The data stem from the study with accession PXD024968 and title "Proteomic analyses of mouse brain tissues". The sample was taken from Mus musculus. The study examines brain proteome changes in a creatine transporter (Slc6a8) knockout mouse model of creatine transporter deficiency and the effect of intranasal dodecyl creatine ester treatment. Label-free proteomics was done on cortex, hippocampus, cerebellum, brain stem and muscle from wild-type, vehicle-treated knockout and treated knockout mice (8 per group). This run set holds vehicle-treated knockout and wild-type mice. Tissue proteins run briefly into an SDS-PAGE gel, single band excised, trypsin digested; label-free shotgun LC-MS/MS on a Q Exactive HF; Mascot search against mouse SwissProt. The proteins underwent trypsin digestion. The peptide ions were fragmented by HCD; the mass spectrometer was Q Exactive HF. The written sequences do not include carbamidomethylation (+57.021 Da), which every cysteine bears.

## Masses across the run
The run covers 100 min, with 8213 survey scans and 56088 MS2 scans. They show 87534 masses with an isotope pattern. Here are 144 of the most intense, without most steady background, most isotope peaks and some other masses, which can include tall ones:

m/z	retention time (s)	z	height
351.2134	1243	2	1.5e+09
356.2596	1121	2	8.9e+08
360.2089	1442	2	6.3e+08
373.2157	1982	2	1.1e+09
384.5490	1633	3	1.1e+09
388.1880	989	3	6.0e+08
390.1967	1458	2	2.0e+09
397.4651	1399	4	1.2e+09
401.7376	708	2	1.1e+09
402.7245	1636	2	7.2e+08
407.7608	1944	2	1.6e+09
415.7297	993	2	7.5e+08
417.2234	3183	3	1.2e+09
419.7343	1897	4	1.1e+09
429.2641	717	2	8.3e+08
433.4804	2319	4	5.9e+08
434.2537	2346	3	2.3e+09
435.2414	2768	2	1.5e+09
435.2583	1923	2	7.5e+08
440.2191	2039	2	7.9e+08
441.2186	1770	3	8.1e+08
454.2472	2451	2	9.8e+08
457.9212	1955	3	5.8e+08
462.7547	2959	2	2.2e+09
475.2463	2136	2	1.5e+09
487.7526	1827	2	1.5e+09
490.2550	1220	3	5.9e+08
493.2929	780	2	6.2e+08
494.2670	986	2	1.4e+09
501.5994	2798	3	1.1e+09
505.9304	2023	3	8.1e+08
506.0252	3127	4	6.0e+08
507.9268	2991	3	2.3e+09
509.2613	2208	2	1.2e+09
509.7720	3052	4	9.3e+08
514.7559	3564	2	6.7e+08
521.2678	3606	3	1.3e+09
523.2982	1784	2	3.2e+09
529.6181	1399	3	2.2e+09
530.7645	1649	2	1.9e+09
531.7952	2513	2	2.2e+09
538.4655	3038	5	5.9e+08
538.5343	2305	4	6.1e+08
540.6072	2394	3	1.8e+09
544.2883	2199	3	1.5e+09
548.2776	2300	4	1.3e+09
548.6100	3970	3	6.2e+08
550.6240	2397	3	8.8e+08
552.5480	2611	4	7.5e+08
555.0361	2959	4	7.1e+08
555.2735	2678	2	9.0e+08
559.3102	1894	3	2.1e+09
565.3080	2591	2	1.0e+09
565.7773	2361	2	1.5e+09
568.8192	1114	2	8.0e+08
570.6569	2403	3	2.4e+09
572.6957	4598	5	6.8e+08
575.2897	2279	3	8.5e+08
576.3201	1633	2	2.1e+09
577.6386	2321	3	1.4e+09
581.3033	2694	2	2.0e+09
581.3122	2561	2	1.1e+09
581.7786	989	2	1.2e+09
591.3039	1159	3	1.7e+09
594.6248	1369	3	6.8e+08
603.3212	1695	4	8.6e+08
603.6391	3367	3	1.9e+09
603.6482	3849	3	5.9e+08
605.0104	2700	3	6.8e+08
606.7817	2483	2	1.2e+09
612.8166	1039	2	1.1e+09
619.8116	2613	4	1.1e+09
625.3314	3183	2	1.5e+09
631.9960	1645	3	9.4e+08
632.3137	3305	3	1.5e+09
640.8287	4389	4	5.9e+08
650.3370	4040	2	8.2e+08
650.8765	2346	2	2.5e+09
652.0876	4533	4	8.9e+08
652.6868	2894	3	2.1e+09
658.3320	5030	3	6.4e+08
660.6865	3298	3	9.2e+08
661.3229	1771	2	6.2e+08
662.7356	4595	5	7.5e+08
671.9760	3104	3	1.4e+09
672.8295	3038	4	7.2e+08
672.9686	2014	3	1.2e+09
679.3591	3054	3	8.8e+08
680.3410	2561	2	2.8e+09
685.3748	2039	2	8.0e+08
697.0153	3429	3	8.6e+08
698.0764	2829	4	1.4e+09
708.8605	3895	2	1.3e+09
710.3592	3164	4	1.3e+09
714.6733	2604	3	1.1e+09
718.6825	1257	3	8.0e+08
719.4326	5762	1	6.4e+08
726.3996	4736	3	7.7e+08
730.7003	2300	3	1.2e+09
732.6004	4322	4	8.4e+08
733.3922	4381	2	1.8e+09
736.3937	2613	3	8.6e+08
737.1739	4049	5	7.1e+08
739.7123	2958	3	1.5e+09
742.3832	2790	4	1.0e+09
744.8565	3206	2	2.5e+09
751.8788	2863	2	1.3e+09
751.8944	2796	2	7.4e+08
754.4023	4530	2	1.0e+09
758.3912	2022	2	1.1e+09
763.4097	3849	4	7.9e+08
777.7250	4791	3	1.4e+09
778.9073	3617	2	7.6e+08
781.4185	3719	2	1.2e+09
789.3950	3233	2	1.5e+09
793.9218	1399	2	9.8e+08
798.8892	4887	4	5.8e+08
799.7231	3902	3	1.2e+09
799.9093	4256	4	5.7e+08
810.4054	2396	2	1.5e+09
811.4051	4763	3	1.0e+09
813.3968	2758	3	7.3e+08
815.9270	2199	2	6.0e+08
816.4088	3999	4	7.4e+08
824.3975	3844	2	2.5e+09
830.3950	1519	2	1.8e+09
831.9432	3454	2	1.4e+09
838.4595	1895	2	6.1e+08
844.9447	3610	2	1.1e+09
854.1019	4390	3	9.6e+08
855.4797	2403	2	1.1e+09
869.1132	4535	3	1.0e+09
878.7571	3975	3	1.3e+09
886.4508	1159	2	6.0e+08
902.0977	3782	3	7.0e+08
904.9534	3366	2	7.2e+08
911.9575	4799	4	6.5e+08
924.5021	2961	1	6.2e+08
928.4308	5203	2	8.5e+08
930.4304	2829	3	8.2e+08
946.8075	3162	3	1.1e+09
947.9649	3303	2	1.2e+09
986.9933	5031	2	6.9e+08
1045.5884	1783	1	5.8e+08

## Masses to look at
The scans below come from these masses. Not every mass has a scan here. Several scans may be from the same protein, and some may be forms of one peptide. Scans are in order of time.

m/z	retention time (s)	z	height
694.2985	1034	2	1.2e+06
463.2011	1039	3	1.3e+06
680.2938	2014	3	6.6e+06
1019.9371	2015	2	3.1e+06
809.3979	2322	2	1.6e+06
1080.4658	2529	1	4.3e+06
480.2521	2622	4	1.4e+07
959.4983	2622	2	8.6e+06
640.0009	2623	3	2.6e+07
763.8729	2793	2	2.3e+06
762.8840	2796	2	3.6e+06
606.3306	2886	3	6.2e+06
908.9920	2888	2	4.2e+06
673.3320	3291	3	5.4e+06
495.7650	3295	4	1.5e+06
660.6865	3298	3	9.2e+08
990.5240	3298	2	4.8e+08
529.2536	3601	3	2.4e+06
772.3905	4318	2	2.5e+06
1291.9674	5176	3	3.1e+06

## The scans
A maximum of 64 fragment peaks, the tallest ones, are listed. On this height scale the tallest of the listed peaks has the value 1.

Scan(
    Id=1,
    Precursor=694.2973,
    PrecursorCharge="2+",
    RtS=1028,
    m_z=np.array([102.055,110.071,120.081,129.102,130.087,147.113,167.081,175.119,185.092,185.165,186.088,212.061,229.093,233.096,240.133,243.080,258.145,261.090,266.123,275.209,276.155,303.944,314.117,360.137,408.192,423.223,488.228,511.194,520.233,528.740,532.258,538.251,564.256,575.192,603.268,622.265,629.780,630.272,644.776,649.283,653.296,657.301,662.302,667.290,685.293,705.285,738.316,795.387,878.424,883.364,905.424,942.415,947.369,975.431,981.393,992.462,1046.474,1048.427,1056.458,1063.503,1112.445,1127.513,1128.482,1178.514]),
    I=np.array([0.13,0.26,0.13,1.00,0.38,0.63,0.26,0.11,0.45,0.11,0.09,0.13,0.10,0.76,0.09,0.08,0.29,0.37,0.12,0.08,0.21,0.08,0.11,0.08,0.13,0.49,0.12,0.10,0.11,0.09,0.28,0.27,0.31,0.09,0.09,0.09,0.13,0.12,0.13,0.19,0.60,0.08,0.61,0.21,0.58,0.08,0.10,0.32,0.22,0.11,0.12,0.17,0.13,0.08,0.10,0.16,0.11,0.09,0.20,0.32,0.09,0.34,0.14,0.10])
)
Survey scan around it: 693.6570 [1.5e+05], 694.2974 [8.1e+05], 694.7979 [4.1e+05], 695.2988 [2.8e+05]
What it could be:
* EMANM(+15.99)KEDFEK (confidence 0.99)
What each peak is:
a_1 102.055
immonium F 120.081
y_1-H2O 129.102
y_1-NH3 130.087
y_1 147.113
internal-AN 186.088
a_2 233.096
b_2-H2O 243.080
y_2-H2O 258.145
b_2 261.090
y_2 276.155
b_3-H2O 314.117
y_3 423.223
y_4-H2O 520.233
y_8++ 528.740
y_9-CH4SO++ 532.258
y_4 538.251
y_9++ 564.256
b_5-H2O 575.192
y_10++ 629.780
y_5-H2O 649.283
b_6-CH4SO 657.301
precursor-CH4SO++ 662.302
y_5 667.290
precursor-H2O++ 685.293
y_6 795.387
y_7-CH4SO 878.424
y_7 942.415
b_8-H2O 947.369
y_8-CH4SO 992.462
y_8 1056.458
y_9-CH4SO 1063.503
b_9 1112.445
y_9 1127.513

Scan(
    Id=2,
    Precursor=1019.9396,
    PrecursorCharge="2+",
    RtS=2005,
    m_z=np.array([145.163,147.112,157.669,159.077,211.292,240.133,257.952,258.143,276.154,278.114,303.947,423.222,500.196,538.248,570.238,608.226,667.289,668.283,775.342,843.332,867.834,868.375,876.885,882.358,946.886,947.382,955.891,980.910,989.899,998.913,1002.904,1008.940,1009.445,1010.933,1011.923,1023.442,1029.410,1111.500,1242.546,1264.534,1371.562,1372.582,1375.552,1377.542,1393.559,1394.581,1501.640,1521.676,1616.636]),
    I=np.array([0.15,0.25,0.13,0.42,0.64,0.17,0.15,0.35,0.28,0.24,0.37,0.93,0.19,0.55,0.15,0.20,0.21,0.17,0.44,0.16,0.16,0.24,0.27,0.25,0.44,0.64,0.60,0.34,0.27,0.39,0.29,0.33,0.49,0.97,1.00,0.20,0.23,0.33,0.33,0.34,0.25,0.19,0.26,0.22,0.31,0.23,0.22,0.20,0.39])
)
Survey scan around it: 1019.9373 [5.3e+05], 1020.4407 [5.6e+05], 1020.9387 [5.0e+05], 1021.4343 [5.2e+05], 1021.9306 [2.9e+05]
Compared with scan 1, this peptide measures about 651.28 Da heavier. Shared peaks include scan 1's y_1, y_2, y_3, y_4 and y_5.
What it could be:
* SAETEKEMANMKEDFEK + a sodium ion in place of a proton (+21.982 Da) (site open) (confidence 0.90)
What each peak is:
y_1 147.112
b_2 159.077
y_2-H2O 258.143
y_2 276.154
y_3 423.222
b_5-H2O 500.196
y_4 538.248
y_5 667.289
b_15++ 882.358
b_16++ 946.886
b_16++ isotope 947.382
precursor-H2O++ 1010.933
y_8-NH3 1023.442
y_9 1111.500
y_10 1242.546
b_12 1372.582
y_11-H2O 1375.552
y_11 1393.559
b_13 1501.640
y_12 1521.676
b_14 1616.636

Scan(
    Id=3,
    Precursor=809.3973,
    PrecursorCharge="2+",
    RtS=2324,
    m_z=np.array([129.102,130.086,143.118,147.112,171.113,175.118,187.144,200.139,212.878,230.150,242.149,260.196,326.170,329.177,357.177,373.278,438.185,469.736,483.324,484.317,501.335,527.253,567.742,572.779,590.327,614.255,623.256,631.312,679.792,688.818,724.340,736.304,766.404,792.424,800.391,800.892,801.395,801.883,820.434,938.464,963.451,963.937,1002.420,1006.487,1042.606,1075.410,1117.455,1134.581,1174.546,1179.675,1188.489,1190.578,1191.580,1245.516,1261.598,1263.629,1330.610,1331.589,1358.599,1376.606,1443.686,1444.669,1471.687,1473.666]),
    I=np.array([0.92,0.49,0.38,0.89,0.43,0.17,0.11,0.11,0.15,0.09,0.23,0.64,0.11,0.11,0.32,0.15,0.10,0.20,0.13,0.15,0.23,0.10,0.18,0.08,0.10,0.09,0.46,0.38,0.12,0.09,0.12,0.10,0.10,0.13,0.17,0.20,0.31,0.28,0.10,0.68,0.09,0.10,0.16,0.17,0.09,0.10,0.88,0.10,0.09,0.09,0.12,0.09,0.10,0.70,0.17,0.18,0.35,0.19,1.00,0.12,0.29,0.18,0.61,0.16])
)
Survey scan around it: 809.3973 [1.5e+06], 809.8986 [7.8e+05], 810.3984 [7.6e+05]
What it could be:
* GLADAEERCDQLIK (confidence 0.98)
What each peak is:
y_1-H2O 129.102
y_1-NH3 130.086
a_2 143.118
y_1 147.112
b_2 171.113
b_3 242.149
y_2 260.196
b_4 357.177
y_3 373.278
y_4-H2O 483.324
y_4-NH3 484.317
y_4 501.335
b_11-H2O++ 614.255
b_11++ 623.256
y_10++ 631.312
b_12++ 679.792
y_11++ 688.818
y_12++ 724.340
precursor-H2O++ 800.391
precursor-NH3++ 800.892
precursor-NH3++ isotope 801.395
b_9 1002.420
b_10 1117.455
y_9 1190.578
y_9 isotope 1191.580
b_11 1245.516
y_10 1261.598
b_12 1358.599
a_13 1443.686
b_13 1471.687

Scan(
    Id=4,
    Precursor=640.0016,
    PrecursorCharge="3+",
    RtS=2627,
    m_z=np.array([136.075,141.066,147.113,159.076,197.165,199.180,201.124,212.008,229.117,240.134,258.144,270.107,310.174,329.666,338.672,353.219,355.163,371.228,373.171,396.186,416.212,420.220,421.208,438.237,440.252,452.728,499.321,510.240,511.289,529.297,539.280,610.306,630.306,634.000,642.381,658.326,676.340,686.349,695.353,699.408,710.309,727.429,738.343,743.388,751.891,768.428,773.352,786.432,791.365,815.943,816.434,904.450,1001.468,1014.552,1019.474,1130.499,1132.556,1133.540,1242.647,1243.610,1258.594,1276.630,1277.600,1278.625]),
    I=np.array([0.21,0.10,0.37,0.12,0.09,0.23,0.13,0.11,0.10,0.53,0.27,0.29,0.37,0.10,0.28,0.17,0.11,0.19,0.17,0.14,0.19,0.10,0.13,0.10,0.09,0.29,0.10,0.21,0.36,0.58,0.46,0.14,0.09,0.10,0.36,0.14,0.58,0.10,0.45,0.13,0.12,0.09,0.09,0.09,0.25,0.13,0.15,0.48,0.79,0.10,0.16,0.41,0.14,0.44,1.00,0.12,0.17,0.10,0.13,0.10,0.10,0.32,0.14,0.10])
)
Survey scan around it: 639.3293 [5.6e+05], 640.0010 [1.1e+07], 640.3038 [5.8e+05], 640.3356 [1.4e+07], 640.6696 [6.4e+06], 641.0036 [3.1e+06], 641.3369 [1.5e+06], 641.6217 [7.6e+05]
What it could be:
* ASEKLLGSIDIDHTQYK (confidence 0.99)
What each peak is:
immonium Y 136.075
b_2-H2O 141.066
y_1 147.113
b_2 159.076
internal-SI 201.124
internal-ID 229.117
internal-EK-H2O 240.134
internal-EK 258.144
b_3-H2O 270.107
y_2 310.174
y_5-H2O++ 329.666
y_5++ 338.672
internal-EKL-H2O 353.219
internal-EKL 371.228
internal-GSID 373.171
y_6++ 396.186
b_4 416.212
y_3-H2O 420.220
y_3-NH3 421.208
y_3 438.237
y_7++ 452.728
y_8++ 510.240
b_5-H2O 511.289
b_5 529.297
y_4 539.280
y_10++ 610.306
y_11-NH3++ 630.306
precursor-H2O+++ 634.000
b_6 642.381
y_5-H2O 658.326
y_5 676.340
y_12-H2O++ 686.349
y_12++ 695.353
b_7 699.408
y_13-NH3++ 743.388
y_13++ 751.891
b_8-H2O 768.428
y_6-H2O 773.352
b_8 786.432
y_6 791.365
y_14++ 815.943
y_7 904.450
y_8-H2O 1001.468
b_10 1014.552
y_8 1019.474
y_9 1132.556
b_12 1242.647
y_11-H2O 1258.594
y_11 1276.630

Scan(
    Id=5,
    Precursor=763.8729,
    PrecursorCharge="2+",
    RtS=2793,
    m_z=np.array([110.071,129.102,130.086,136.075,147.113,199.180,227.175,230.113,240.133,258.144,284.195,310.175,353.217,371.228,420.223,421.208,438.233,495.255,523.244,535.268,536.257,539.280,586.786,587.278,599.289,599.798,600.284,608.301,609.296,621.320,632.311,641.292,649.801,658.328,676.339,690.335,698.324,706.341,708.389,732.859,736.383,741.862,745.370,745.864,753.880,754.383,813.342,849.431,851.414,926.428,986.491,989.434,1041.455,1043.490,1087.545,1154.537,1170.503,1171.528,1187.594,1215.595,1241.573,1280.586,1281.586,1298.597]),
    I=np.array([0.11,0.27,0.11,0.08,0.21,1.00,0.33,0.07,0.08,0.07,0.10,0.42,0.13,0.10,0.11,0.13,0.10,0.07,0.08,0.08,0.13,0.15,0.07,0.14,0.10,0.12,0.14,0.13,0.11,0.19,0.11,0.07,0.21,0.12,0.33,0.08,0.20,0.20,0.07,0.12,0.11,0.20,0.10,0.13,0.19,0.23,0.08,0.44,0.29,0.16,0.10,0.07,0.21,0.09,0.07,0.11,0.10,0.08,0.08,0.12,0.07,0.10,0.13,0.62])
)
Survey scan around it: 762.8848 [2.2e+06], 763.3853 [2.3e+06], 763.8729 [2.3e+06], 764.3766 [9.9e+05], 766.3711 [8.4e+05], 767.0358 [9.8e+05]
Against scan 4, this peptide measures about 391.25 Da lighter. The peaks in common include that scan's y_1, y_2, y_3, y_4 and y_5. Moved by the same mass: scan 4's b_12 to 851.414 (b_8 here).
What it could be:
* LLGSIDIDHTQYK plus an aluminium ion in place of three protons (+23.958 Da), site not determined (confidence 0.90)
What each peak is:
immonium H 110.071
y_1-H2O 129.102
y_1-NH3 130.086
immonium Y 136.075
y_1 147.113
a_2 199.180
b_2 227.175
internal-TQ 230.113
internal-LGS-H2O 240.133
internal-LGS 258.144
b_3 284.195
y_2 310.175
b_4-H2O 353.217
b_4 371.228
y_3-H2O 420.223
y_3-NH3 421.208
y_3 438.233
b_10-H2O++ 536.257
y_4 539.280
b_11-H2O++ 600.284
y_5-H2O 658.328
y_5 676.339
y_12-H2O++ 698.324
a_7 708.389
b_7 736.383
b_8 851.414

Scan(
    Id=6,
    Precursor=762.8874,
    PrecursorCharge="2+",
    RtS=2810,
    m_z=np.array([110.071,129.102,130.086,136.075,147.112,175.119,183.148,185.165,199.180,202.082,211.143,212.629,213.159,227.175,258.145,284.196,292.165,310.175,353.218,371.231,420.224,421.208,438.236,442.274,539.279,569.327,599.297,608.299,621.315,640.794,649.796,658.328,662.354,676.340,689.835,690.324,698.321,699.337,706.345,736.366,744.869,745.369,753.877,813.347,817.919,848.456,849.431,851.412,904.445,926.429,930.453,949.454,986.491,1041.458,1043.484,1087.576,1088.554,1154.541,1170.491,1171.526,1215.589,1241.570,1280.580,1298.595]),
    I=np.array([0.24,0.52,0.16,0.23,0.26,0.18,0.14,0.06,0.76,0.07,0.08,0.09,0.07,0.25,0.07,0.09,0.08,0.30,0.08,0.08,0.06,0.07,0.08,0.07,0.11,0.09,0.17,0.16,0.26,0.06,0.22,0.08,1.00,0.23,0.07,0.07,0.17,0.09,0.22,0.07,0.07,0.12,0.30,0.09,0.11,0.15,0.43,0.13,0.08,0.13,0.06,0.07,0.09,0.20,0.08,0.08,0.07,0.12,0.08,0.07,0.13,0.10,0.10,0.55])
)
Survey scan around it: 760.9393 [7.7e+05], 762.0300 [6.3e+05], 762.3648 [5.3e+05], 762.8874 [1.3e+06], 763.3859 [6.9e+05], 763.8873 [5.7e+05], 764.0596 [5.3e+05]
Relative to scan 5, this peptide measures about 1.97 Da lighter. Shared peaks include that scan's b_2, b_3, b_4, y_1, y_2, y_3, y_4 and y_5. Shifted by that mass: that scan's b_8 to 849.431.
What it could be:
* LLGSIDIDHTQYK, carrying a sodium ion in place of a proton (+21.982 Da) at an undetermined site (confidence 0.90)
What each peak is:
immonium H 110.071
y_1-H2O 129.102
y_1-NH3 130.086
immonium Y 136.075
y_1 147.112
a_2 199.180
b_2 227.175
internal-LGS 258.145
b_3 284.196
y_2-H2O 292.165
y_2 310.175
b_4-H2O 353.218
b_4 371.231
y_3-H2O 420.224
y_3-NH3 421.208
y_3 438.236
y_4 539.279
b_11-H2O++ 599.297
b_11++ 608.299
y_11-H2O++ 640.794
y_11++ 649.796
y_5-H2O 658.328
y_5 676.340
b_12++ 689.835
y_12++ 706.345
precursor-H2O++ 753.877
y_6 813.347
b_8 849.431
y_7 926.429
b_9 986.491
y_8 1041.458
y_9 1154.541
b_11 1215.589
y_10 1241.570
y_11-H2O 1280.580
y_11 1298.595

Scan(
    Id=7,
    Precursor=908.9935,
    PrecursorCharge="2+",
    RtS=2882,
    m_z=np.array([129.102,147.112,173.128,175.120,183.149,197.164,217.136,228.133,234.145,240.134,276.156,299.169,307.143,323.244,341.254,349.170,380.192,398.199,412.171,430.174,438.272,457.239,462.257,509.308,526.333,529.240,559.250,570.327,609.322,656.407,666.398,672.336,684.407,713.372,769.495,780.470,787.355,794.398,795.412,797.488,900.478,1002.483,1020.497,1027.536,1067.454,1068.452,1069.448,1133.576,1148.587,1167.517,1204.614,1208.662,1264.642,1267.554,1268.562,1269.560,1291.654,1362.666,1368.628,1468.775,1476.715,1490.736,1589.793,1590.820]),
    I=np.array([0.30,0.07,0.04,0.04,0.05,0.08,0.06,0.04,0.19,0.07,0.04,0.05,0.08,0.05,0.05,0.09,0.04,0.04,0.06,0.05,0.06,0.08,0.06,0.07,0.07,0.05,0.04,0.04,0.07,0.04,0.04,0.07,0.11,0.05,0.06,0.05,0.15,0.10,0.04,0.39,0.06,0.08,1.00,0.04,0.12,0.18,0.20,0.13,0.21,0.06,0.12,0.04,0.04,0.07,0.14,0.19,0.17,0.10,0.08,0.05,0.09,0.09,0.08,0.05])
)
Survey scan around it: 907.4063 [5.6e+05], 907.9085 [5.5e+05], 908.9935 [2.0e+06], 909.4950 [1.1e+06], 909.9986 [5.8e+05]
What it could be:
* KVLNASAIPEGQFIDSK (confidence 0.99)
What each peak is:
y_1-H2O 129.102
y_1 147.112
internal-LN 228.133
y_2 234.145
internal-LNA 299.169
b_3-H2O 323.244
b_3 341.254
y_3 349.170
b_4-NH3 438.272
y_4 462.257
b_5-NH3 509.308
b_5 526.333
internal-PEGQF 559.250
y_5 609.322
a_7 656.407
b_7-H2O 666.398
internal-PEGQFI 672.336
b_7 684.407
a_8 769.495
b_8-NH3 780.470
y_7 794.398
y_15++ 795.412
b_8 797.488
precursor-NH3++ 900.478
y_9-H2O 1002.483
y_9 1020.497
y_10 1133.576
y_11 1204.614
b_12 1208.662
y_12 1291.654
y_13 1362.666
y_14 1476.715
y_15 1589.793

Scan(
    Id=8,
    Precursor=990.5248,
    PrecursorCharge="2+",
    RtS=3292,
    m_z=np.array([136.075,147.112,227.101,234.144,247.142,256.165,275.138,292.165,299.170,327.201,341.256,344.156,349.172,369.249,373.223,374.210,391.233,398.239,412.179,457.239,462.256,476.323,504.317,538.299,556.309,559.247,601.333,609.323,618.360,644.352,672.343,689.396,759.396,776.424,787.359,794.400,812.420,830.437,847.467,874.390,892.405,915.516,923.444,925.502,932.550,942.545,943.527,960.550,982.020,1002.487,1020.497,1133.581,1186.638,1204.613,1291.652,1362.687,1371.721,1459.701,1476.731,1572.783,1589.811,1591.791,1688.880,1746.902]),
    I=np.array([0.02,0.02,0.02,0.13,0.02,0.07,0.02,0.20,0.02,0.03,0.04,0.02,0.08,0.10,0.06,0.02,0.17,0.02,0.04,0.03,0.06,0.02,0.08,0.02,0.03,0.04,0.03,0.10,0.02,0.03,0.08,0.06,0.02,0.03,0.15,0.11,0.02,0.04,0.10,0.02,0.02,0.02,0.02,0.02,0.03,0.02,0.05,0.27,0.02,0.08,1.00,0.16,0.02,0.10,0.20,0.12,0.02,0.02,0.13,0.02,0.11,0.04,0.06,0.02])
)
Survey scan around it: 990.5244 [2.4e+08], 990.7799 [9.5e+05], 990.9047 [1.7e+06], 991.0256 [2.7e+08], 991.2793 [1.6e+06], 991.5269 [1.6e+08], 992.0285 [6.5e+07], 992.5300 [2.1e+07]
Against scan 7, the neutral mass is about 163.06 Da heavier. Shared peaks include that scan's y_7, y_9, y_10, y_11, y_12, y_13, y_14 and y_15. Moved by the same mass: scan 7's b_3 to 504.317 (b_4 here), b_5 to 689.396 (b_6 here), b_7 to 847.467 (b_8 here), b_8 to 960.550 (b_9 here), b_12 to 1371.721 (b_13 here).
What it could be:
* YKVLNASAIPEGQFIDSK (confidence 0.99)
What each peak is:
immonium Y 136.075
y_1 147.112
internal-PE 227.101
y_2 234.144
b_2-NH3 275.138
b_2 292.165
internal-LNA 299.170
internal-VLN 327.201
internal-KVL 341.256
internal-NASA 344.156
y_3 349.172
b_3-H2O 373.223
b_3-NH3 374.210
b_3 391.233
internal-VLNA 398.239
internal-PEGQ 412.179
y_4 462.256
a_4 476.323
b_4 504.317
internal-PEGQF 559.247
b_5-NH3 601.333
y_5 609.323
b_5 618.360
b_6 689.396
b_7-NH3 759.396
b_7 776.424
y_7 794.400
b_8-NH3 830.437
b_8 847.467
y_8 923.444
a_9 932.550
b_9-H2O 942.545
b_9-NH3 943.527
b_9 960.550
y_9-H2O 1002.487
y_9 1020.497
y_10 1133.581
b_11 1186.638
y_11 1204.613
y_12 1291.652
y_13 1362.687
b_13 1371.721
y_14-NH3 1459.701
y_14 1476.731
y_15-NH3 1572.783
y_15 1589.811
y_16 1688.880
b_16 1746.902

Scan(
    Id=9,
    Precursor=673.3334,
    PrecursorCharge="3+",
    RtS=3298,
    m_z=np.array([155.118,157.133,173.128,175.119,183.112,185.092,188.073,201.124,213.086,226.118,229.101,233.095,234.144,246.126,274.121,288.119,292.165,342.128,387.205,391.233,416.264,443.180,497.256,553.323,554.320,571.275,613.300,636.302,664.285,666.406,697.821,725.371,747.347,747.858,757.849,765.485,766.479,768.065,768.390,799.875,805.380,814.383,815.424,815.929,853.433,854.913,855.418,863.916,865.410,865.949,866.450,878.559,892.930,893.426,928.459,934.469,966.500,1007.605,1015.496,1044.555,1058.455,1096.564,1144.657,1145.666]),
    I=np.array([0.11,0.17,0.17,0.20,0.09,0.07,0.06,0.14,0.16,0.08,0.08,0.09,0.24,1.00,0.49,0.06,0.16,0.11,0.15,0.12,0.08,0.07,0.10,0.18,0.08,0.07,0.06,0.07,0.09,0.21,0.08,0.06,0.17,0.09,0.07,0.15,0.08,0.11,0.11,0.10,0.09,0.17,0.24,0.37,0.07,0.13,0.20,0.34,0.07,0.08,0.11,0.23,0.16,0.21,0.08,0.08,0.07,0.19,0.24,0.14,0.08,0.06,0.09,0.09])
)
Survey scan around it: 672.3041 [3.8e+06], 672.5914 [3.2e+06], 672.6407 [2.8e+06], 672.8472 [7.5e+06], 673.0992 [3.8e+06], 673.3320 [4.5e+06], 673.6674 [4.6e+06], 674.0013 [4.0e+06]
What it could be: unidentified

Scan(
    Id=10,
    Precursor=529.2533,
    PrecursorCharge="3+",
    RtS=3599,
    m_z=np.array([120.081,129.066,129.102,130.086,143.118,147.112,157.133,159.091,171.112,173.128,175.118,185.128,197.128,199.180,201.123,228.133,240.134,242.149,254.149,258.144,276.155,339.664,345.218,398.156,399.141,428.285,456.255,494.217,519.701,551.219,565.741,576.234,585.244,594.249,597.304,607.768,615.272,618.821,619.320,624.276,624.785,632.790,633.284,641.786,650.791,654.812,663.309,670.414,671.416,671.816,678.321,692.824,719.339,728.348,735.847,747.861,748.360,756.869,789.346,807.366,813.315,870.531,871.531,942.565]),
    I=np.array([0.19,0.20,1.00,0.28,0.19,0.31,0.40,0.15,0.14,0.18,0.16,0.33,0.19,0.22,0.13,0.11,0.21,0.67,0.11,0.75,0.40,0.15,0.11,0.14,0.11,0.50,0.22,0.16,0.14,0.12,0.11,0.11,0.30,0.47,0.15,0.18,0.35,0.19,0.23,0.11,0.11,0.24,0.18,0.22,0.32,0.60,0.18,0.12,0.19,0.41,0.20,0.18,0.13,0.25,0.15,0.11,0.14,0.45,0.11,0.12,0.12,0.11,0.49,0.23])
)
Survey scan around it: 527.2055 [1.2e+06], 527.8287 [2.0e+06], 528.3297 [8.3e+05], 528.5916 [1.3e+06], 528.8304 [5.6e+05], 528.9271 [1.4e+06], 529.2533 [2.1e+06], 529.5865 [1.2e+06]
What it could be:
* AGLLGTLEEMRDEK with an aluminium ion in place of three protons (+23.958 Da); the site is not settled (confidence 0.40)
What each peak is:
b_2 129.066
y_1-H2O 129.102
y_1-NH3 130.086
y_1 147.112
b_3 242.149
y_2-H2O 258.144
y_2 276.155
y_5++ 339.664
y_5 678.321
y_6-H2O 813.315

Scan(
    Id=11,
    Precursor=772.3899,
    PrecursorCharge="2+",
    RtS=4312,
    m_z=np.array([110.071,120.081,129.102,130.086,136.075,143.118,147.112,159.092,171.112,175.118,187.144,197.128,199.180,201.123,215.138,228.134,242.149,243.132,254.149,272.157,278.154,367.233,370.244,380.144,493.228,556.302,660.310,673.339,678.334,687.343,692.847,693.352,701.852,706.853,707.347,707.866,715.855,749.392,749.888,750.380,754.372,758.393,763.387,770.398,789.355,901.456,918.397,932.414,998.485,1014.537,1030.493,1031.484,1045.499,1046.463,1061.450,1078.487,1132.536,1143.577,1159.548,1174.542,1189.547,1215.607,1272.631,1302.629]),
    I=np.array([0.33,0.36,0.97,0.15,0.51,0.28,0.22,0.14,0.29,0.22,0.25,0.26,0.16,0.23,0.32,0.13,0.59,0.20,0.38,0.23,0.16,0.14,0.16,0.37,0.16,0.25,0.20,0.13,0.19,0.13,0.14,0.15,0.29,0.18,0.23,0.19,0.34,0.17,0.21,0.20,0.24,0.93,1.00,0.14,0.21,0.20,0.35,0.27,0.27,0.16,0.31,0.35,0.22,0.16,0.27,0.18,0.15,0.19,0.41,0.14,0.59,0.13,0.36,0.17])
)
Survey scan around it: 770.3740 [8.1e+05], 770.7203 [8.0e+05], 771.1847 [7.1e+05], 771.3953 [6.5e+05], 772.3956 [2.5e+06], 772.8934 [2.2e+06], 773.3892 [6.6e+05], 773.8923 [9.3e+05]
What it could be:
* AGLLGTLEEMRD(-18.01)EK (confidence 0.50)
* AGLLGTLEEMRDE(-18.01)K (confidence 0.25)
* AGLLGTLEE(-18.01)MRDEK (confidence 0.05)
The doubt is over which residue is modified.
What each peak is, taking the likeliest candidate:
y_1-H2O 129.102
y_1-NH3 130.086
y_1 147.112
b_3 242.149
internal-LGT-H2O 254.149
internal-LGT 272.157
y_5 660.310
precursor-H2O++ 763.387
y_6 789.355
y_7 918.397
y_8 1031.484
y_9 1132.536
y_10 1189.547
y_11 1302.629

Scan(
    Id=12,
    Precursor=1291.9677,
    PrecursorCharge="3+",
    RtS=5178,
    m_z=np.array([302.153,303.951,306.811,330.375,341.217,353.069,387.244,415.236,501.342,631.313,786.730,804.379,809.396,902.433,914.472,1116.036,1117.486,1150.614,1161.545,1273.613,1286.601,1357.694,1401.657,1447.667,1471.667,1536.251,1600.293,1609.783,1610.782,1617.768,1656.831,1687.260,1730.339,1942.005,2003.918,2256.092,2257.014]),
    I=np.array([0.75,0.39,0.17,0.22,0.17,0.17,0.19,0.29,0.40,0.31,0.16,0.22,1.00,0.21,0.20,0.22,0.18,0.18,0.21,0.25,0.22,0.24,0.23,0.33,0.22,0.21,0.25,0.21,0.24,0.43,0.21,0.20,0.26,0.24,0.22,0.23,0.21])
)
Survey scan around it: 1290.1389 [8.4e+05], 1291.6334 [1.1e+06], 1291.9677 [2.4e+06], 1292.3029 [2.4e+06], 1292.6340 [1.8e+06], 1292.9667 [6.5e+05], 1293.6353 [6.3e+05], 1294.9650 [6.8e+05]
What it could be:
* MVALMQEKNDLQLQVQAEADGLADAEERCDQLIK at M+1 (confidence 0.45)
* MVALMQEKN(+0.98)DLQLQVQAEADGLADAEERCDQLIK (confidence 0.20)
* MVALMQEKNDLQLQ(+0.98)VQAEADGLADAEERCDQLIK (confidence 0.10)
* MVALMQEKNDLQ(+0.98)LQVQAEADGLADAEERCDQLIK (confidence 0.05)
What each peak is, taking the likeliest candidate:
b_3 302.153
internal-LQV 341.217
a_4 387.244
b_4 415.236
y_4 501.342
y_10++ 631.313
y_14++ 809.396
y_16++ 902.433
y_7-H2O 914.472
y_20++ 1116.036
b_11 1273.613
y_12 1447.667
y_28++ 1600.293
y_14 1617.768
y_18 2003.918
b_20 2256.092

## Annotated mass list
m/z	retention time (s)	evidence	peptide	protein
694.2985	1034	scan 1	EMANM(+15.99)KEDFEK	Myh4
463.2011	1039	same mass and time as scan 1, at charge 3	EMANM(+15.99)KEDFEK	Myh4
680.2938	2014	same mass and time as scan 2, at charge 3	SAETEKEMANMKEDFEK and a sodium ion in place of a proton (+21.982 Da), position not fixed by the fragments	Myh4
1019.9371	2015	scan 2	SAETEKEMANMKEDFEK and a sodium ion in place of a proton (+21.982 Da), position not fixed by the fragments	Myh4
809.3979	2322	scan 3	GLADAEERCDQLIK	Myh4 (or a close relative)
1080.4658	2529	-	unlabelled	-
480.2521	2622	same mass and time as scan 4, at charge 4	ASEKLLGSIDIDHTQYK	Myh4 (or a close relative)
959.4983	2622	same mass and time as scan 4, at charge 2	ASEKLLGSIDIDHTQYK	Myh4 (or a close relative)
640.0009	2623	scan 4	ASEKLLGSIDIDHTQYK	Myh4 (or a close relative)
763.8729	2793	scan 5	LLGSIDIDHTQYK and an aluminium ion in place of three protons (+23.958 Da), position not fixed by the fragments	Myh4 (or a close relative)
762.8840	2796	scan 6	LLGSIDIDHTQYK, carrying a sodium ion in place of a proton (+21.982 Da) at an undetermined site	Myh4 (or a close relative)
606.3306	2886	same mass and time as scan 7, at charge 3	KVLNASAIPEGQFIDSK	Myh4 (or a close relative)
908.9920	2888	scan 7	KVLNASAIPEGQFIDSK	Myh4 (or a close relative)
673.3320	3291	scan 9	unlabelled	-
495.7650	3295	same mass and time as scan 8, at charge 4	YKVLNASAIPEGQFIDSK	Myh4 (or a close relative)
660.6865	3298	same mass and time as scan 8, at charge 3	YKVLNASAIPEGQFIDSK	Myh4 (or a close relative)
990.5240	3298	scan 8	YKVLNASAIPEGQFIDSK	Myh4 (or a close relative)
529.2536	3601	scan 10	AGLLGTLEEMRDEK, carrying an aluminium ion in place of three protons (+23.958 Da) at an undetermined site (only a guess)	Myh4, if the peptide is right
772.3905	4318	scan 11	AGLLGTLEEMRD(-18.01)EK (uncertain)	Myh4, if the peptide is right
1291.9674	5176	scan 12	MVALMQEKNDLQLQVQAEADGLADAEERCDQLIK at M+1 (modification uncertain)	Myh4

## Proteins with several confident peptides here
- Scans 1, 2, 3, 4, 5, 6, 7, 8 and 12: 8 peptides of Myosin-4 (Myh4, Q5SX39). These scans cover residues 726-743, 745-761, 846-862 and 881-914 of its 1939 residues. 5 of the peptides could also come from a close relative. Scans 10 and 11 may belong here too.